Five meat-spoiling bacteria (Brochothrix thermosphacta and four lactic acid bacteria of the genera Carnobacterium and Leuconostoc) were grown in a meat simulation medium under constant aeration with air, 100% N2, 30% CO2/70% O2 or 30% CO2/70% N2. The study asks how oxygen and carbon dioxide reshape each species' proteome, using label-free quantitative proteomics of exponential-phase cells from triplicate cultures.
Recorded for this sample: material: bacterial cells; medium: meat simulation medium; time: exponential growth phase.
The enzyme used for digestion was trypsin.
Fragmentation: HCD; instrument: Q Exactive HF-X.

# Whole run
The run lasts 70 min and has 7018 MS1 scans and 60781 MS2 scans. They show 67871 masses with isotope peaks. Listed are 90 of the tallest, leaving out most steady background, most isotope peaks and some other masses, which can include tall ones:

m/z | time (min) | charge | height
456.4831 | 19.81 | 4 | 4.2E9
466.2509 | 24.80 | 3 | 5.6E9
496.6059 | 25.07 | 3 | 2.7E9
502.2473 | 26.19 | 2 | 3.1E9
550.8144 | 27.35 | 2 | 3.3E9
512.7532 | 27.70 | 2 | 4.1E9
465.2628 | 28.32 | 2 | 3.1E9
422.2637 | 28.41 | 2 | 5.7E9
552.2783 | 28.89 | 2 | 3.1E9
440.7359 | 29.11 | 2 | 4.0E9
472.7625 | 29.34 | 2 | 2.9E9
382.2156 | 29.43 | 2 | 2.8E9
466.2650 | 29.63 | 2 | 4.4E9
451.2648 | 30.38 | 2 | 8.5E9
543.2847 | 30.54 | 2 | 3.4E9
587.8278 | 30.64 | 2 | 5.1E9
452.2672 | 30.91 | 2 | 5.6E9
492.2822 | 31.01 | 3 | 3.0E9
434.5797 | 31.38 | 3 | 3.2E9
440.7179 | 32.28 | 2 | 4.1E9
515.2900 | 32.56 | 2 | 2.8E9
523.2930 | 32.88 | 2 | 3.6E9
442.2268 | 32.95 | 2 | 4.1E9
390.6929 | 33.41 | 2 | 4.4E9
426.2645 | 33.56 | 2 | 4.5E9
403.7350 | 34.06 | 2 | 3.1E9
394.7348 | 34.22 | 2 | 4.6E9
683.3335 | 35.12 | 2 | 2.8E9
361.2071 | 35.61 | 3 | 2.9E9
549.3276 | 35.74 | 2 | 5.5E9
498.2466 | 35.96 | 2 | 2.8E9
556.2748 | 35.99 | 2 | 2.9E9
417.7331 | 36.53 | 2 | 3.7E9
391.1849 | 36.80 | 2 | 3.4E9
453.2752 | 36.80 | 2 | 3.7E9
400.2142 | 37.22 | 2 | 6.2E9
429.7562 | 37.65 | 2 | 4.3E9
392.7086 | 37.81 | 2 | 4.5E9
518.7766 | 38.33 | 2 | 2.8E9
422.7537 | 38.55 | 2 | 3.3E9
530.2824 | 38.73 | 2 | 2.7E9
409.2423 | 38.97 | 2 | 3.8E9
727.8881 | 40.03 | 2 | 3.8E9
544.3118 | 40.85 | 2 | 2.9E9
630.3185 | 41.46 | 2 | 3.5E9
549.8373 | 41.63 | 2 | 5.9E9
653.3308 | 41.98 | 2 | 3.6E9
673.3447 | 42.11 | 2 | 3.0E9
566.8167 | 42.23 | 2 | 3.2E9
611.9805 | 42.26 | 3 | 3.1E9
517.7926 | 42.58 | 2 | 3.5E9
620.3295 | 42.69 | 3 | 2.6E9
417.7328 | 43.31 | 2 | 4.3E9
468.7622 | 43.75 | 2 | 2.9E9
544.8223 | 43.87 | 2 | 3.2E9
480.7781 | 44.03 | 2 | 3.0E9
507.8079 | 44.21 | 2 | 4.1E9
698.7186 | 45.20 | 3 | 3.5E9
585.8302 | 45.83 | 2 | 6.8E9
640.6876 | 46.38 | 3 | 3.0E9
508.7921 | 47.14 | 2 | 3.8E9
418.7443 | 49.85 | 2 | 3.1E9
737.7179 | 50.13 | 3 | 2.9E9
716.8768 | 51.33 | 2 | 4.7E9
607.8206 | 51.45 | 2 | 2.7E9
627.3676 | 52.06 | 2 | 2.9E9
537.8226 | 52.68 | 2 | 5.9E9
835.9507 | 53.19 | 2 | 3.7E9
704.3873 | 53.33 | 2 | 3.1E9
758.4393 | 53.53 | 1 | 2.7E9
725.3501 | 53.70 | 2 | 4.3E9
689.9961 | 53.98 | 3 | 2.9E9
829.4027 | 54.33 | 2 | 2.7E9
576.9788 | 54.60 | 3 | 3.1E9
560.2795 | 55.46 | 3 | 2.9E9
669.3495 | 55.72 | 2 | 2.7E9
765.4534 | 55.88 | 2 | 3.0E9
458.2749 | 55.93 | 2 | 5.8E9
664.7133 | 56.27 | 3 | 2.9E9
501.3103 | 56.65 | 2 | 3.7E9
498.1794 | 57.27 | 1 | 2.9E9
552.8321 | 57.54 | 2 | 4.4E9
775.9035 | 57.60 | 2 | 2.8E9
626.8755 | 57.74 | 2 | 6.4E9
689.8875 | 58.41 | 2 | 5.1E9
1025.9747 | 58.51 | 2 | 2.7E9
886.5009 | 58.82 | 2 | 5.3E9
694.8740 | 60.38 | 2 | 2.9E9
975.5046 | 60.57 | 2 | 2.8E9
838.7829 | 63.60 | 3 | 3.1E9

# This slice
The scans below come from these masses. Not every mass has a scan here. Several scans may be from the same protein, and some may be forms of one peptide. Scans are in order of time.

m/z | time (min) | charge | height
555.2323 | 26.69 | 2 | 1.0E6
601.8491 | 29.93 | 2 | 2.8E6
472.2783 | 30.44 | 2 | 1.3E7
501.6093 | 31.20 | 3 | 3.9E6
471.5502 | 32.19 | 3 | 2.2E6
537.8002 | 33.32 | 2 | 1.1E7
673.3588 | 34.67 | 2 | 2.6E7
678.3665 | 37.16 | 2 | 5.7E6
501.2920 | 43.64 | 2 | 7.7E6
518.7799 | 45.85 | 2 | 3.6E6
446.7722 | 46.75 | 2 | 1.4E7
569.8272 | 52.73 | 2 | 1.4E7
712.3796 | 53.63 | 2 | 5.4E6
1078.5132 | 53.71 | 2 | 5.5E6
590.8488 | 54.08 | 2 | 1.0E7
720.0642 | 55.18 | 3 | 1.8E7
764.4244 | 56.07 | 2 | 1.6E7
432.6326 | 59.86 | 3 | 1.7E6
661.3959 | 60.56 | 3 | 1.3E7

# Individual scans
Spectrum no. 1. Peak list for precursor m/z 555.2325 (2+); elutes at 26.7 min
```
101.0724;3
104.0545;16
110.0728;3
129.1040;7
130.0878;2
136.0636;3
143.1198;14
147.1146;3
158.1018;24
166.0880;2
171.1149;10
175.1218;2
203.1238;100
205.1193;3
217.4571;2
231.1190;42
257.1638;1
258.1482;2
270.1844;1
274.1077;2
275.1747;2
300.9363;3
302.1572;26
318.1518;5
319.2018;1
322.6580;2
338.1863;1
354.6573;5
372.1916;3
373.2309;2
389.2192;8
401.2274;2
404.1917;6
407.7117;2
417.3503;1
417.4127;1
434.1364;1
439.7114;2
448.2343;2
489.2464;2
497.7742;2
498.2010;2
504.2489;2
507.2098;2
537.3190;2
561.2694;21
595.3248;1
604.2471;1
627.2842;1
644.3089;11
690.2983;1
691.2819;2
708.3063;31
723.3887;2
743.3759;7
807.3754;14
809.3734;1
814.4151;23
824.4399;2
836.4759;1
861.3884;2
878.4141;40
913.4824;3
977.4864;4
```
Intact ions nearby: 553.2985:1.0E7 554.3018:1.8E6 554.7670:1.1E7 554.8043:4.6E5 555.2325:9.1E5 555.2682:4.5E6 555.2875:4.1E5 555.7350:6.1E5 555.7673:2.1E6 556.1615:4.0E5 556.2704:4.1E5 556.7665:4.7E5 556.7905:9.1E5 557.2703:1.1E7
Match: unassigned

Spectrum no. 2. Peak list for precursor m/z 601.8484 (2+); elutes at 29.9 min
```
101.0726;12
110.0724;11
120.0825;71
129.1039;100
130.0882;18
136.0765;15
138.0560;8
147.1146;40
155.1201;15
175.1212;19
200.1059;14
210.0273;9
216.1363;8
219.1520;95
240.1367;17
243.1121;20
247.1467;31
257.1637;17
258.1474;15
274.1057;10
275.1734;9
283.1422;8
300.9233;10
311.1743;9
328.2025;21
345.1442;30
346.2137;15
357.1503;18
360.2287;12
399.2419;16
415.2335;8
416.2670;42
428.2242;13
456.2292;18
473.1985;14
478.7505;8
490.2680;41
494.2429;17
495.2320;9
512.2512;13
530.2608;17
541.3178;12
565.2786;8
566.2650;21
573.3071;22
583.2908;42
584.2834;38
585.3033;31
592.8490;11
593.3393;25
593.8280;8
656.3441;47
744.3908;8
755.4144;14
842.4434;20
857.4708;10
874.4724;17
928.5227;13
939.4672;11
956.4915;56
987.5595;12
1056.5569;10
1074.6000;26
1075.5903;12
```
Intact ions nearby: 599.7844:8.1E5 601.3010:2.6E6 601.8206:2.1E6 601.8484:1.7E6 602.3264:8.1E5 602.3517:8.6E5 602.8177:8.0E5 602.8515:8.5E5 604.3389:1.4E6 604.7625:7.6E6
Match: KSLSQEALAQK (strong, 90%)
Peak annotations:
immonium Q 101.0726
y1-H2O 129.1039
y1-NH3 130.0882
y1 147.1146
b2 216.1363
y2-H2O 257.1637
y2-NH3 258.1474
y2 275.1734
y3-H2O 328.2025
y3 346.2137
p-H2O 2+ 592.8490
p-NH3 2+ 593.3393
b6-NH3 656.3441
b7 744.3908
b8 857.4708
y8 874.4724
b9 928.5227
y9 987.5595
b10 1056.5569
y10 1074.6000

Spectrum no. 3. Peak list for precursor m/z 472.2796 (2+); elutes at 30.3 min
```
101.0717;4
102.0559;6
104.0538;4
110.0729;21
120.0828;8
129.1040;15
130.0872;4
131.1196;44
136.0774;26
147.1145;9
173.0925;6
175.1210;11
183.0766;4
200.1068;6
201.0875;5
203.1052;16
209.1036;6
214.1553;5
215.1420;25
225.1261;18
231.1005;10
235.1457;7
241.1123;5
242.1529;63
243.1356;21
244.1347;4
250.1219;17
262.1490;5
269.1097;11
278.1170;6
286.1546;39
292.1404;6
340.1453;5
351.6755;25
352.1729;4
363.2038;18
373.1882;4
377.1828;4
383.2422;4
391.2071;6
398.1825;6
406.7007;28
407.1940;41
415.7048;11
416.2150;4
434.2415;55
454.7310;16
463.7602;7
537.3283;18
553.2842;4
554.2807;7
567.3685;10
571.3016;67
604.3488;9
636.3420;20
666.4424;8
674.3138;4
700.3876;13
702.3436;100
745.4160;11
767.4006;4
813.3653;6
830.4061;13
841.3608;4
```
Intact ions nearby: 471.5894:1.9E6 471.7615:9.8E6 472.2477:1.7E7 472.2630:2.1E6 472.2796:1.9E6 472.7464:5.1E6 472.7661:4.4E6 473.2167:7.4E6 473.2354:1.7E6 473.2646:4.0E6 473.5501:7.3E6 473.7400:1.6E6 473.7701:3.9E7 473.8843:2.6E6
Match: NYVVIAHK (strong, 90%)
Peak annotations:
immonium H 110.0729
y1-H2O 129.1040
y1-NH3 130.0872
immonium Y 136.0774
y1 147.1145
a2 250.1219
b2 278.1170
b3 377.1828
p-NH3 2+ 463.7602
y5 567.3685
y6 666.4424

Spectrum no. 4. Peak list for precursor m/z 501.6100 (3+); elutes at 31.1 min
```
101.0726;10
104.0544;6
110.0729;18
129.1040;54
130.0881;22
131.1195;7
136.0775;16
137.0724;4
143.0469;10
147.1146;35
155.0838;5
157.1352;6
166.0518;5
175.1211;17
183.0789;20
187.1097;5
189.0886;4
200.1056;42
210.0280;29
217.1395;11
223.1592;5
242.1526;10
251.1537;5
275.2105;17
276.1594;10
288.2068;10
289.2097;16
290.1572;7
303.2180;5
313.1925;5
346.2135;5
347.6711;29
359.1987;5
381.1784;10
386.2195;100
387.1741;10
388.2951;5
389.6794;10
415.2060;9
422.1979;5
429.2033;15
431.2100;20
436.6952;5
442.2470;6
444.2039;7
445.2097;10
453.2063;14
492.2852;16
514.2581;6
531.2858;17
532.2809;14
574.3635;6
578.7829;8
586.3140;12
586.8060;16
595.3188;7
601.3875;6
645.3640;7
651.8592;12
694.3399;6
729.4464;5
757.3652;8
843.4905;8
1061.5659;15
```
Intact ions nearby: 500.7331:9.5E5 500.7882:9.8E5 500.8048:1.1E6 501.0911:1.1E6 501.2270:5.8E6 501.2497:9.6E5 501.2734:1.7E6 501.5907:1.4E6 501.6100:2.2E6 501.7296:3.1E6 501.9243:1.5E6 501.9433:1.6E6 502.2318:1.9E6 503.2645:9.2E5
Match: AQLQSMNQNAIKR selected as M+1 (very strong, 99%)
Peak annotations:
immonium Q 101.0726
immonium M 104.0544
y1 175.1211
b2-NH3 183.0789
b2 200.1056
y2 303.2180
b3 313.1925
y9 2+ 531.2858
y10-H2O 2+ 586.3140
y10-NH3 2+ 586.8060
y10 2+ 595.3188
y5 601.3875
y11 2+ 651.8592
y6 729.4464
y7 843.4905
y9 1061.5659

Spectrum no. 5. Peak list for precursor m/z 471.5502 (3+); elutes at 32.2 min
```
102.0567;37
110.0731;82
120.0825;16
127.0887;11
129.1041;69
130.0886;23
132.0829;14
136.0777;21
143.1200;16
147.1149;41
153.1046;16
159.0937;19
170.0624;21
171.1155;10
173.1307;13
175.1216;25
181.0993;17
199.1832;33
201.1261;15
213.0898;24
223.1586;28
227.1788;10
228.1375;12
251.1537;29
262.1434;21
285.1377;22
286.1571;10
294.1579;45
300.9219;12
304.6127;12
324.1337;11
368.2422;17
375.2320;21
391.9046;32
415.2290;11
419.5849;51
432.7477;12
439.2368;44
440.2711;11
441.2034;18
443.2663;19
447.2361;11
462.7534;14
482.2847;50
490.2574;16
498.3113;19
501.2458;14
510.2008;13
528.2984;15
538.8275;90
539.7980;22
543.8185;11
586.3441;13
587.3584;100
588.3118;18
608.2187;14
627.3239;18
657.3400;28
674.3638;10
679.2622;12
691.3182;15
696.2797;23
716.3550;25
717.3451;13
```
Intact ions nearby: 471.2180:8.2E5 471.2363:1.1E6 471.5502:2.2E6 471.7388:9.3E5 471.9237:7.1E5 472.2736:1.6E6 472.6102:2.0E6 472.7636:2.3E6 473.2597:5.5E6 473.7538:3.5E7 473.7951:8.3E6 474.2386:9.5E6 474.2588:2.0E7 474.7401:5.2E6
Match: WEHGDAEPDIDK selected as M+1 (very strong, 99%)
Peak annotations:
immonium E 102.0567
immonium H 110.0731
y1-H2O 129.1041
y1-NH3 130.0886
y1 147.1149
immonium W 159.0937
y2 262.1434
y5 2+ 294.1579
y3 375.2320
y4 490.2574
b9-H2O 2+ 510.2008
b6 696.2797
y6 716.3550

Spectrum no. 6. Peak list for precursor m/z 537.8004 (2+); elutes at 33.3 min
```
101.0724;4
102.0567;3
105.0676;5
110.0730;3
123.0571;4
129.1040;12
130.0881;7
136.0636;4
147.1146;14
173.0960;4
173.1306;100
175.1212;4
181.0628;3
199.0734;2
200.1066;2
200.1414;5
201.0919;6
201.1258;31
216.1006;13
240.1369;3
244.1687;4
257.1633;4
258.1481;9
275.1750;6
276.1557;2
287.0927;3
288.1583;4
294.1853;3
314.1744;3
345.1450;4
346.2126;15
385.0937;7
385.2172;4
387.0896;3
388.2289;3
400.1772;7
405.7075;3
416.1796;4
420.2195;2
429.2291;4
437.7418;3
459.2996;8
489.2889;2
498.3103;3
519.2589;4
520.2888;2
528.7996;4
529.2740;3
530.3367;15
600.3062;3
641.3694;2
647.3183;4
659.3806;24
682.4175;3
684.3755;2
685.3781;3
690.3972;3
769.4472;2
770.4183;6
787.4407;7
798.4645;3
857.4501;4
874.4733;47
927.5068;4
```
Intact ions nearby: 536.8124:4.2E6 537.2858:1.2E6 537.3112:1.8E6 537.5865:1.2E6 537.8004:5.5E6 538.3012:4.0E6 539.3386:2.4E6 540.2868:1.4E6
Relative to scan 2, this peptide measures about 128.10 Da lighter. The peaks in common include scan 2's y1, y2, y3 and y8.
Match: SLSQEALAQK (very strong, 99%)
Peak annotations:
immonium Q 101.0724
immonium E 102.0567
y1-H2O 129.1040
y1-NH3 130.0881
y1 147.1146
a2 173.1306
internal AQ 200.1066
b2 201.1258
internal SQ 216.1006
y2-H2O 257.1633
y2-NH3 258.1481
y2 275.1750
b3 288.1583
internal EAL 314.1744
internal SQE 345.1450
y3 346.2126
y7-H2O 2+ 385.2172
internal SQEA 416.1796
y8-NH3 2+ 429.2291
y8 2+ 437.7418
y4 459.2996
p-H2O 2+ 528.7996
y5 530.3367
y6-H2O 641.3694
y6 659.3806
y7-NH3 770.4183
y7 787.4407
y8-NH3 857.4501
y8 874.4733

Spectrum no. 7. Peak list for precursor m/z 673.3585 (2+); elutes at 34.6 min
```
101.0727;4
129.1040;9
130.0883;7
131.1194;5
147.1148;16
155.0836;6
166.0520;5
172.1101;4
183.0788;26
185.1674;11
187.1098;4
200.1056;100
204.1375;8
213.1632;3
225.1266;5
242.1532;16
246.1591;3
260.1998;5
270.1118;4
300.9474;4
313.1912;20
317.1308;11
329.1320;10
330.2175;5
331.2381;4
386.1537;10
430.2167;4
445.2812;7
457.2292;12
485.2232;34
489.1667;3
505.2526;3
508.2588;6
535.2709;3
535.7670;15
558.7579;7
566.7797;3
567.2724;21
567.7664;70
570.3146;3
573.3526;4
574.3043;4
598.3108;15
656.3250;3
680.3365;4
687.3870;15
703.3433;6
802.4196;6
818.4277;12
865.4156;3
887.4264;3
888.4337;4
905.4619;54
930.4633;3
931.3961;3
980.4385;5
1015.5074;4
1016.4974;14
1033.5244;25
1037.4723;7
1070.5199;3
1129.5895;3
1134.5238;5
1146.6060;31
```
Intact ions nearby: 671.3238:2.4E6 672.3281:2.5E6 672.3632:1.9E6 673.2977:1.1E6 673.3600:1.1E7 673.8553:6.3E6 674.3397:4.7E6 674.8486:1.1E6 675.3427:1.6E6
Match: AQLQSMNQNAIK (very strong, 99%)
Peak annotations:
immonium Q 101.0727
y1-H2O 129.1040
y1-NH3 130.0883
y1 147.1148
a2 172.1101
b2-NH3 183.0788
b2 200.1056
internal QL 242.1532
y2 260.1998
b3 313.1912
y3 331.2381
y4 445.2812
y9-H2O 2+ 508.2588
y6 687.3870
y7 818.4277
y8-NH3 888.4337
y8 905.4619
y9-H2O 1015.5074
y9-NH3 1016.4974
y9 1033.5244
y10-NH3 1129.5895
y10 1146.6060

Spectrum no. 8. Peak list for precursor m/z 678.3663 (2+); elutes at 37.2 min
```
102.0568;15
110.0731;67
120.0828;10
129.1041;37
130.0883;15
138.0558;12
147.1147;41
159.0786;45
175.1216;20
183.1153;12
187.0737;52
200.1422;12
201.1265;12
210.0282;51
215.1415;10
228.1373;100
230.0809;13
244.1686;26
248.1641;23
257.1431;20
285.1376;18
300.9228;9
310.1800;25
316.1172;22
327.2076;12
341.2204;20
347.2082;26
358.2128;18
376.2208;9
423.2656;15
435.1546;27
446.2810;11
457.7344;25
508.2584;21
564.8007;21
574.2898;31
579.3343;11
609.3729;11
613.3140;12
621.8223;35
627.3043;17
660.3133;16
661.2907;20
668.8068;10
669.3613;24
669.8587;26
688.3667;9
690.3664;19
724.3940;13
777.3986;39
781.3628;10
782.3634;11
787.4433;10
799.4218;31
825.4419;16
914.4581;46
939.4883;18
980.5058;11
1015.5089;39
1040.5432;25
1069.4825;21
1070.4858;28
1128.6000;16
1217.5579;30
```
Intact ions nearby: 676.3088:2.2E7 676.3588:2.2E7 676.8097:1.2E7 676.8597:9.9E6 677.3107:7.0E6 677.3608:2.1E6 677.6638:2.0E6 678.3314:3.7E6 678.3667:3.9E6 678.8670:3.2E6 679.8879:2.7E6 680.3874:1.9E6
Match: INLTHSWQQTK (very strong, 99%)
Peak annotations:
immonium H 110.0731
y1-H2O 129.1041
y1-NH3 130.0883
y1 147.1147
a2 200.1422
internal LT 215.1415
b2 228.1373
y2 248.1641
b3 341.2204
y3-H2O 358.2128
y3 376.2208
y7 2+ 457.7344
y8 2+ 508.2584
y9 2+ 564.8007
b5 579.3343
y10-NH3 2+ 613.3140
y10 2+ 621.8223
p-H2O 2+ 669.3613
p-NH3 2+ 669.8587
y5 690.3664
y6 777.3986
y7 914.4581
b8 980.5058
y8 1015.5089
y9 1128.6000

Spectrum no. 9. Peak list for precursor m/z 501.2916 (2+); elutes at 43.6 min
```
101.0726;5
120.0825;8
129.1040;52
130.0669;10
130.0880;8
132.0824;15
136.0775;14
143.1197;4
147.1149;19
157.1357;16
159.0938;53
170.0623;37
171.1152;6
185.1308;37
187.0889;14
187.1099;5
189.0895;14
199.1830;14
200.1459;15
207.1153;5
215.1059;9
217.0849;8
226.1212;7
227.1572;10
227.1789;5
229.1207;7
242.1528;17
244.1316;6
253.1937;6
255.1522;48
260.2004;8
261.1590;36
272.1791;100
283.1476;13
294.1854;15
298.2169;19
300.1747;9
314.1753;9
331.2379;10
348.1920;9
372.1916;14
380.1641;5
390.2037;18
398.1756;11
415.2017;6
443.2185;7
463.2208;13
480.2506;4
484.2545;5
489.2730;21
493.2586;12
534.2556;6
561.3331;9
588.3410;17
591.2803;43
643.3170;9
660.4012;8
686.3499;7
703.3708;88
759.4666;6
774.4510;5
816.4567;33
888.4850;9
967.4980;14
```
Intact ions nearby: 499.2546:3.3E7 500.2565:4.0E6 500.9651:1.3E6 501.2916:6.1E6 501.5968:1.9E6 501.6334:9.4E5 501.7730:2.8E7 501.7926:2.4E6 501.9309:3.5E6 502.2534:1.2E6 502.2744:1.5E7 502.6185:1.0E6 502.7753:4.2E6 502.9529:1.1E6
Match: IALLGAN[+0.9840]GSGK (very strong, 98%)
Peak annotations:
y1-H2O 129.1040
y1-NH3 130.0880
y1 147.1149
a2 157.1357
b2 185.1308
y2-NH3 187.1099
b3 298.2169
y4 348.1920
y5 463.2208
y6 534.2556
y7 591.2803
y8-H2O 686.3499
y10 888.4850

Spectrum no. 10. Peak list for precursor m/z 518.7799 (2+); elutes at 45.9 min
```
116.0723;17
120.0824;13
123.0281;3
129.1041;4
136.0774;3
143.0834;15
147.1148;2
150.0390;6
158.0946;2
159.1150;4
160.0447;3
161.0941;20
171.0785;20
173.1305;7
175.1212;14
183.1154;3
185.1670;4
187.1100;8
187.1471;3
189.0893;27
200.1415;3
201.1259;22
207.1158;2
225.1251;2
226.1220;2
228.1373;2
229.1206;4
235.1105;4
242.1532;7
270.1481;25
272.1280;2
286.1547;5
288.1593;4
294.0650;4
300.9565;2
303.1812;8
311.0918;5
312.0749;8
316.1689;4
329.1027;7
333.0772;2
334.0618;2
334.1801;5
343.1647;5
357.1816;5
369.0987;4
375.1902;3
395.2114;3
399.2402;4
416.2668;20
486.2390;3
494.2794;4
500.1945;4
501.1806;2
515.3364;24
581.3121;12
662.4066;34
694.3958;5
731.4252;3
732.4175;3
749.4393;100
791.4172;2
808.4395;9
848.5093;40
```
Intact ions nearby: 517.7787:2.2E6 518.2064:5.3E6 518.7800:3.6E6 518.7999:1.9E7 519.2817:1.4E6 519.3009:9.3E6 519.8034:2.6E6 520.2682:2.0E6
Match: DINLSVYGR (strong, 90%)
Peak annotations:
immonium Y 136.0774
y1-NH3 158.0946
y1 175.1212
a2 201.1259
b2 229.1206
b3 343.1647
y3 395.2114
y4 494.2794
y5 581.3121
y6 694.3958
y7-NH3 791.4172
y7 808.4395
Likely co-fragmented peptide: STVSFVLQR [z=2] - b2 189.0893, b3 288.1593, y2 303.1812, b4 375.1902, y3 416.2668, y4 515.3364, y5 662.4066, y6 749.4393, y7 848.5093

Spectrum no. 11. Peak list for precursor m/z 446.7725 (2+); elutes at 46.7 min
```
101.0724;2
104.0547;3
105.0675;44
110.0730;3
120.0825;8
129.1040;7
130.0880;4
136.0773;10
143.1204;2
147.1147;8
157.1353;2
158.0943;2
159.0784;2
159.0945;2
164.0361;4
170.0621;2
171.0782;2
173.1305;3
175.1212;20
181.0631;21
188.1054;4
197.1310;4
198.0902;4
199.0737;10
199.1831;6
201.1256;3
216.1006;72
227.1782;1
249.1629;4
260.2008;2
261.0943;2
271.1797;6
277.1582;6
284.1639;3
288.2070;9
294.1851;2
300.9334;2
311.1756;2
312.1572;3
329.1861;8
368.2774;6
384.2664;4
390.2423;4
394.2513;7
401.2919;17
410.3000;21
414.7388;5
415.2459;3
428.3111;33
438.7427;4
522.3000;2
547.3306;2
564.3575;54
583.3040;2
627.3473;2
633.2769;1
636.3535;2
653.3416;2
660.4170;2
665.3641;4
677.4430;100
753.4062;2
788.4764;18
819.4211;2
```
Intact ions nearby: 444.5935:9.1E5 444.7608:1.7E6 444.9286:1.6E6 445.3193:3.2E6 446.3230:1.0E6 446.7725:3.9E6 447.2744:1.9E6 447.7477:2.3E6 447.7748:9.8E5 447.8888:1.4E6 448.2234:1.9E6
Match: SQLYLLR (very strong, 99%)
Peak annotations:
immonium Q 101.0724
immonium Y 136.0773
y1-NH3 158.0943
y1 175.1212
a2 188.1054
b2-H2O 198.0902
b2-NH3 199.0737
internal LL-CO 199.1831
b2 216.1006
internal LL 227.1782
internal LY-CO 249.1629
y2-NH3 271.1797
internal LY 277.1582
y2 288.2070
b3-H2O 311.1756
b3-NH3 312.1572
b3 329.1861
y3-NH3 384.2664
internal LYL 390.2423
y3 401.2919
y4-NH3 547.3306
y4 564.3575
y5-NH3 660.4170
y5 677.4430
y6-NH3 788.4764

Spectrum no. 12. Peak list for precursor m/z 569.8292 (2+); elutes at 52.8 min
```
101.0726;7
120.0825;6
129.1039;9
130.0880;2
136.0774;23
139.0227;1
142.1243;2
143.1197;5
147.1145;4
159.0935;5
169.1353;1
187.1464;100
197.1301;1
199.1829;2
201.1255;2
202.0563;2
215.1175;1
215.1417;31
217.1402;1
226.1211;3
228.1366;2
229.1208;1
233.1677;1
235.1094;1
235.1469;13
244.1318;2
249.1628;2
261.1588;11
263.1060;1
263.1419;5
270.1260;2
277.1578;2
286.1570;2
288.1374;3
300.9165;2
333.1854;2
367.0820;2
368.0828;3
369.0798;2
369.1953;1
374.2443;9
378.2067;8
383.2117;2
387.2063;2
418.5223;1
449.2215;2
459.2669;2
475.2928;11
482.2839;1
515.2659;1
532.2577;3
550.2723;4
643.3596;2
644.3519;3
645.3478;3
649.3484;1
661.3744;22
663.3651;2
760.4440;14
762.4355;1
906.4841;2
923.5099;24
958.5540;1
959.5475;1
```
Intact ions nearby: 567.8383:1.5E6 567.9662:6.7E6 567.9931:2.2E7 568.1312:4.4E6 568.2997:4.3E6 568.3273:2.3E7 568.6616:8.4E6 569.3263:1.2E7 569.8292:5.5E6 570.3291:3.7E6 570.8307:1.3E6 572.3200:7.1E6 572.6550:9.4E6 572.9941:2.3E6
Match: TLYVWTLNK selected as M+1 (very strong, 99%)
Peak annotations:
y1-H2O 129.1039
y1-NH3 130.0880
immonium Y 136.0774
y1 147.1145
immonium W 159.0935
a2 187.1464
b2-H2O 197.1301
b2 215.1417
internal LN 228.1366
internal YV-CO 235.1469
y2-NH3 244.1318
internal LY-CO 249.1628
y2 261.1588
internal YV 263.1419
internal WT-H2O 270.1260
internal LY 277.1578
internal VW 286.1570
internal WT 288.1374
internal VWT-H2O 369.1953
y3 374.2443
b3 378.2067
internal VWT 387.2063
internal YVW 449.2215
b4-H2O 459.2669
y4 475.2928
internal WTLN 515.2659
internal YVWT 550.2723
y5-H2O 643.3596
y5-NH3 644.3519
b5-H2O 645.3478
y5 661.3744
y6 760.4440
y7-NH3 906.4841
y7 923.5099

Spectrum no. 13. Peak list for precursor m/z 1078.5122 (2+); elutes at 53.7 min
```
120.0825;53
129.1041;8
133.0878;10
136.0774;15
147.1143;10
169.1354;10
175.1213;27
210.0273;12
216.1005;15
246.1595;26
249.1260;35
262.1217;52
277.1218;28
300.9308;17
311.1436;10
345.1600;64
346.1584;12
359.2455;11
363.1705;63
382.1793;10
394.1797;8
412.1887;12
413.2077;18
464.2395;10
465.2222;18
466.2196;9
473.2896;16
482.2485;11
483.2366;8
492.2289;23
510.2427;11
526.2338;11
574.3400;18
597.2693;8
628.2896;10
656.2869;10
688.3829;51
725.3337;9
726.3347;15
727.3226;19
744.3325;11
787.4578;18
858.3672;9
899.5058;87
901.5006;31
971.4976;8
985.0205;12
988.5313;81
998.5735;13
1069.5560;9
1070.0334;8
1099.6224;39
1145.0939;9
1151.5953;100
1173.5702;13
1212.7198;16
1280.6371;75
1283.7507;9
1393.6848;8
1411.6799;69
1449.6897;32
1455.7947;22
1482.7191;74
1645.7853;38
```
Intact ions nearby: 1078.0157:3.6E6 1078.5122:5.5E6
Match: FNTFYAMEYSNVNTNIAR selected as M+1 (very strong, 99%)
Peak annotations:
immonium F 120.0825
immonium Y 136.0774
y1 175.1213
internal NT 216.1005
y2 246.1595
internal TF 249.1260
b2 262.1217
internal FY 311.1436
b3-H2O 345.1600
y3 359.2455
b3 363.1705
internal FYA 382.1793
y4 473.2896
a4 482.2485
b4-H2O 492.2289
b4 510.2427
internal NTFY 526.2338
y5 574.3400
b5-NH3 656.2869
y6 688.3829
b6-H2O 726.3347
b6-NH3 727.3226
y7 787.4578
b7-NH3 858.3672
y8 901.5006
y9-NH3 971.4976
y9 988.5313
y10 1151.5953
y11 1280.6371
y12-H2O 1393.6848
y12 1411.6799
y13 1482.7191
y14 1645.7853

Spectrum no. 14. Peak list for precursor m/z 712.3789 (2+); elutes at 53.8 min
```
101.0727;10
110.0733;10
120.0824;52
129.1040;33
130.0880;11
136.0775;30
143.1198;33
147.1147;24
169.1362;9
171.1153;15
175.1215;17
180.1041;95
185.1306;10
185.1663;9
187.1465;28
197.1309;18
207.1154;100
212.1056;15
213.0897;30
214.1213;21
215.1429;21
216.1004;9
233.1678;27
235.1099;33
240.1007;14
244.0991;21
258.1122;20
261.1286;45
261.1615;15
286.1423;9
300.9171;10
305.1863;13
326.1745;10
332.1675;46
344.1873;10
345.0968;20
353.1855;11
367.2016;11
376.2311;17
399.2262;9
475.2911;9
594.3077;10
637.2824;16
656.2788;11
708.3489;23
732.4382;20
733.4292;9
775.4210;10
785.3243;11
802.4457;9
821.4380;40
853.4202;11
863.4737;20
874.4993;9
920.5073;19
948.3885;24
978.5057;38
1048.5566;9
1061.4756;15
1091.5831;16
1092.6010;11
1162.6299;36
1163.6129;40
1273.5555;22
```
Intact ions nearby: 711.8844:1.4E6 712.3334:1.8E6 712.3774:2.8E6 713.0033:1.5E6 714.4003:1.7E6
Match: LFDQVLNTGFNR (very strong, 99%)
Peak annotations:
immonium Q 101.0727
immonium F 120.0824
y1 175.1215
a2 233.1678
b2 261.1615
y5 594.3077
y6 708.3489
y7 821.4380
y8 920.5073
Likely co-fragmented peptide: LM[+15.9949]ALDMGSLVAGTK [z=2] - y1 147.1147, b2 261.1286, y3 305.1863, b3 332.1675, y5 475.2911, y8 732.4382, y9 863.4737, y10 978.5057, y12 1162.6299

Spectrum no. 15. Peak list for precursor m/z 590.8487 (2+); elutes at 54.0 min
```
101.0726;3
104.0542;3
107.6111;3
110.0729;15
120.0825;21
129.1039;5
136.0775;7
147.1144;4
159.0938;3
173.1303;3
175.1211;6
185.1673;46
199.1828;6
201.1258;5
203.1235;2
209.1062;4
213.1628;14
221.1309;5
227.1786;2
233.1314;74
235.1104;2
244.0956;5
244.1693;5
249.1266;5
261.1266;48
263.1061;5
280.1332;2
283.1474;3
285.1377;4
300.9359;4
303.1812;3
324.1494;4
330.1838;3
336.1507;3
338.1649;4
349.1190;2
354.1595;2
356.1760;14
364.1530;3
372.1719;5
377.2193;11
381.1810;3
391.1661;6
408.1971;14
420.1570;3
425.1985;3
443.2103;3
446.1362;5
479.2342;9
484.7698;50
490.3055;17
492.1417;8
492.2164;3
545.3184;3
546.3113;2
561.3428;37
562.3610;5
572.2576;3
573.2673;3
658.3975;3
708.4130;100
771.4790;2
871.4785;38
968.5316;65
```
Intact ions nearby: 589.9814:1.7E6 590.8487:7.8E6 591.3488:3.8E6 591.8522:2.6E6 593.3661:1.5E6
Match: LVPYFAITTR (very strong, 99%)
Peak annotations:
immonium F 120.0825
immonium Y 136.0775
y1 175.1211
a2 185.1673
b2 213.1628
internal PY-CO 233.1314
internal PY 261.1266
y3 377.2193
internal PYF 408.1971
internal PYFA 479.2342
y8 2+ 484.7698
y4 490.3055
y5 561.3428
y6 708.4130
y7 871.4785
y8 968.5316

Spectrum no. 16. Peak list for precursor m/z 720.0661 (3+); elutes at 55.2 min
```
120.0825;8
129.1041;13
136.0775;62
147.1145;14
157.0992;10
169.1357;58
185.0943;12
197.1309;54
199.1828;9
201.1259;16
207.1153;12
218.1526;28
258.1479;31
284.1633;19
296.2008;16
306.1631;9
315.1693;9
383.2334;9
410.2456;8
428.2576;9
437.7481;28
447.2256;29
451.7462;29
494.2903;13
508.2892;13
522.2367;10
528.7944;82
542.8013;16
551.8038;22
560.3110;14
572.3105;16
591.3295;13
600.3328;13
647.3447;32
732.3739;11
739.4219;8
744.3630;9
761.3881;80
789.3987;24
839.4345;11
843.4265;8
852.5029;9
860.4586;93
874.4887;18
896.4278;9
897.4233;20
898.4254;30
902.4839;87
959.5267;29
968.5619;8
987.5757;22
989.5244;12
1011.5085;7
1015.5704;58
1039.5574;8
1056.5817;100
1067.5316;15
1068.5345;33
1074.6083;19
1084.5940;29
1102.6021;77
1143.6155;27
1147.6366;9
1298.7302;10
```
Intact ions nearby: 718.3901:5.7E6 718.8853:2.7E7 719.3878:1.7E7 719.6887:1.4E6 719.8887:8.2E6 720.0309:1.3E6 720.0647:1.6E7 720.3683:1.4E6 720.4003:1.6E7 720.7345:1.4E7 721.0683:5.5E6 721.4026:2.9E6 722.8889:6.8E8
Match: YSDRPIGLLSPVVNSINDAK (very strong, 99%)
Peak annotations:
y1-H2O 129.1041
immonium Y 136.0775
y1 147.1145
internal SP-CO 157.0992
internal PV-CO 169.1357
internal SP 185.0943
internal PV 197.1309
y2-NH3 201.1259
y2 218.1526
internal SPV 284.1633
internal PVV 296.2008
y3-H2O 315.1693
internal SPVV 383.2334
internal PVVN 410.2456
y4 447.2256
b8 2+ 451.7462
b9 2+ 508.2892
b4 522.2367
y10 2+ 528.7944
b10-H2O 2+ 542.8013
b10 2+ 551.8038
y5 560.3110
y11 2+ 572.3105
b11-H2O 2+ 591.3295
b11 2+ 600.3328
y6 647.3447
b6 732.3739
y7-NH3 744.3630
y7 761.3881
b7 789.3987
y8-NH3 843.4265
y8 860.4586
a8 874.4887
b8 902.4839
y9 959.5267
a9 987.5757
b9 1015.5704
y10-NH3 1039.5574
y10 1056.5817
a10 1074.6083
b10-H2O 1084.5940
b10 1102.6021
y11 1143.6155
b12 1298.7302

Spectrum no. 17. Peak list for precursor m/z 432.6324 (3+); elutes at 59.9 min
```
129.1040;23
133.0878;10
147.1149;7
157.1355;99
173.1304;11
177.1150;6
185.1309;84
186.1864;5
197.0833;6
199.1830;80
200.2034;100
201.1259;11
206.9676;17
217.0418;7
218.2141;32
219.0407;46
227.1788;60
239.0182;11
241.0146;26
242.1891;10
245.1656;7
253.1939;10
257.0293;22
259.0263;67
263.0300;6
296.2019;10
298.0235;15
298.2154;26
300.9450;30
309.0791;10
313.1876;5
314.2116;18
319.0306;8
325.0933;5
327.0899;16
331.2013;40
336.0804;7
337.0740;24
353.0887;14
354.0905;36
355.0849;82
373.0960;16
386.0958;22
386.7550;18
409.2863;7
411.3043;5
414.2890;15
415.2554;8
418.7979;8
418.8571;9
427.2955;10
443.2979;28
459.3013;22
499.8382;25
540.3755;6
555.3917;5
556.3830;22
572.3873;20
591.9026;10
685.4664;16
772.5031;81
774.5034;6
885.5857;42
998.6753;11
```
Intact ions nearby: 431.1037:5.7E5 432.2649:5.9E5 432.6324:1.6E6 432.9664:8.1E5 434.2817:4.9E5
Match: LALLISLLKPSK (very strong, 99%)
Peak annotations:
y1-H2O 129.1040
y1 147.1149
a2 157.1355
b2 185.1309
internal LIS-H2O 296.2019
b3 298.2154
y3-H2O 313.1876
internal LIS 314.2116
y3 331.2013
y7 2+ 386.7550
b4 411.3043
internal LLIS 427.2955
y8 2+ 443.2979
y4 459.3013
y9 2+ 499.8382
y10 2+ 556.3830
y5 572.3873
y11 2+ 591.9026
y6 685.4664
y7 772.5031
y8 885.5857
y9 998.6753

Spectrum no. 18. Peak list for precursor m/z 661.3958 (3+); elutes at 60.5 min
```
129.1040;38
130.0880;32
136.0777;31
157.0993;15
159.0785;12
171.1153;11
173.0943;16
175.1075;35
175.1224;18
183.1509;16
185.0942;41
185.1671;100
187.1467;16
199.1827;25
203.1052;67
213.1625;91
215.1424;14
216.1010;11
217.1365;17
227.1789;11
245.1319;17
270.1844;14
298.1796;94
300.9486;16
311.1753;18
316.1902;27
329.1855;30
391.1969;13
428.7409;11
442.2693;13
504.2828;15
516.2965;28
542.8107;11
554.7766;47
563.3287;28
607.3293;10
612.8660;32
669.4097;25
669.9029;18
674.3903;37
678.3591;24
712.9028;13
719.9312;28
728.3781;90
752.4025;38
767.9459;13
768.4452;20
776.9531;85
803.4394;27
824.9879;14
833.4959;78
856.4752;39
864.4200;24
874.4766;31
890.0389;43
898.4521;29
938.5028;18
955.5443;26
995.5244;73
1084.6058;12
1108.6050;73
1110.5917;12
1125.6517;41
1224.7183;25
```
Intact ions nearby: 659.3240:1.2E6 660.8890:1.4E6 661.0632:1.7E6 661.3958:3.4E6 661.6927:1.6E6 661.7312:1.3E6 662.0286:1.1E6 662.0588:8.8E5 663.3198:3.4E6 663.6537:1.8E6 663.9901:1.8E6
Match: TTIINTIVGLVKPDGGQVR selected as M+1 (very strong, 99%)
Peak annotations:
internal VG-CO 129.1040
internal VG 157.0993
internal GL 171.1153
a2 175.1075
y1 175.1224
b2-H2O 185.0942
internal IV-CO 185.1671
internal TI-CO 187.1467
internal II-CO 199.1827
b2 203.1052
internal IV 213.1625
internal TI 215.1424
internal NT 216.1010
internal II 227.1789
internal IVG 270.1844
b3-H2O 298.1796
internal INT-H2O 311.1753
b3 316.1902
internal INT 329.1855
y8 2+ 428.7409
internal TIIN 442.2693
y5 516.2965
y11 2+ 563.3287
y12 2+ 612.8660
y13 2+ 669.4097
y14 2+ 719.9312
y7 728.3781
y15-H2O 2+ 767.9459
y15-NH3 2+ 768.4452
y15 2+ 776.9531
y16-NH3 2+ 824.9879
y16 2+ 833.4959
y8 856.4752
y17 2+ 890.0389
y9 955.5443
y11 1125.6517
y12 1224.7183

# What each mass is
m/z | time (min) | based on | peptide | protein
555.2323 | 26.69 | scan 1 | unassigned | -
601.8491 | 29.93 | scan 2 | KSLSQEALAQK | XRE family transcriptional regulator (A0AB35FZU0)
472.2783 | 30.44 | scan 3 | NYVVIAHK | Glycerophosphodiester phosphodiesterase (A0AB35FZ69)
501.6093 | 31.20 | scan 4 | AQLQSMNQNAIKR selected as M+1 | Glycerophosphodiester phosphodiesterase (A0AB35FZ69)
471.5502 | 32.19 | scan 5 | WEHGDAEPDIDK selected as M+1 | XRE family transcriptional regulator (A0AB35FZU0)
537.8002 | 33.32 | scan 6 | SLSQEALAQK | XRE family transcriptional regulator (A0AB35FZU0)
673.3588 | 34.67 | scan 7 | AQLQSMNQNAIK | Glycerophosphodiester phosphodiesterase (A0AB35FZ69)
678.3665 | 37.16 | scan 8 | INLTHSWQQTK | Glycerophosphodiester phosphodiesterase (A0AB35FZ69)
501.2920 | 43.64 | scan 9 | IALLGAN[+0.9840]GSGK | XRE family transcriptional regulator (A0AB35FZU0)
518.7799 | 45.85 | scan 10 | DINLSVYGR | XRE family transcriptional regulator (A0AB35FZU0)
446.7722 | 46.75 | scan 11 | SQLYLLR | XRE family transcriptional regulator (A0AB35FZU0)
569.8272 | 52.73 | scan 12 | TLYVWTLNK selected as M+1 | Glycerophosphodiester phosphodiesterase (A0AB35FZ69)
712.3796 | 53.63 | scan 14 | LFDQVLNTGFNR | Glycerophosphodiester phosphodiesterase (A0AB35FZ69)
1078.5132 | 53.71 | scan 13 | FNTFYAMEYSNVNTNIAR selected as M+1 | Glycerophosphodiester phosphodiesterase (A0AB35FZ69)
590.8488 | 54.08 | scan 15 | LVPYFAITTR | Glycerophosphodiester phosphodiesterase (A0AB35FZ69)
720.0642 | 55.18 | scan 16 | YSDRPIGLLSPVVNSINDAK | Glycerophosphodiester phosphodiesterase (A0AB35FZ69)
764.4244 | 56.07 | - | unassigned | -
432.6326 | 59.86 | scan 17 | LALLISLLKPSK | XRE family transcriptional regulator (A0AB35FZU0)
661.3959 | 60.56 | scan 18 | TTIINTIVGLVKPDGGQVR selected as M+1 | XRE family transcriptional regulator (A0AB35FZU0)

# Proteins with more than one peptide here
- Scans 2, 5, 6, 9, 10, 11, 17 and 18: 8 peptides of XRE family transcriptional regulator (KII88_04720, A0AB35FZU0). These scans cover residues 7-13, 16-26, 37-48, 91-99, 102-131 and 202-213 of its 296 residues.
- Scans 3, 4, 7, 8, 12, 13, 14, 15 and 16: 9 peptides of Glycerophosphodiester phosphodiesterase (KII88_04000, A0AB35FZ69). These scans cover residues 167-176, 181-191, 221-232, 305-312, 438-450, 454-491 and 499-507 of its 558 residues.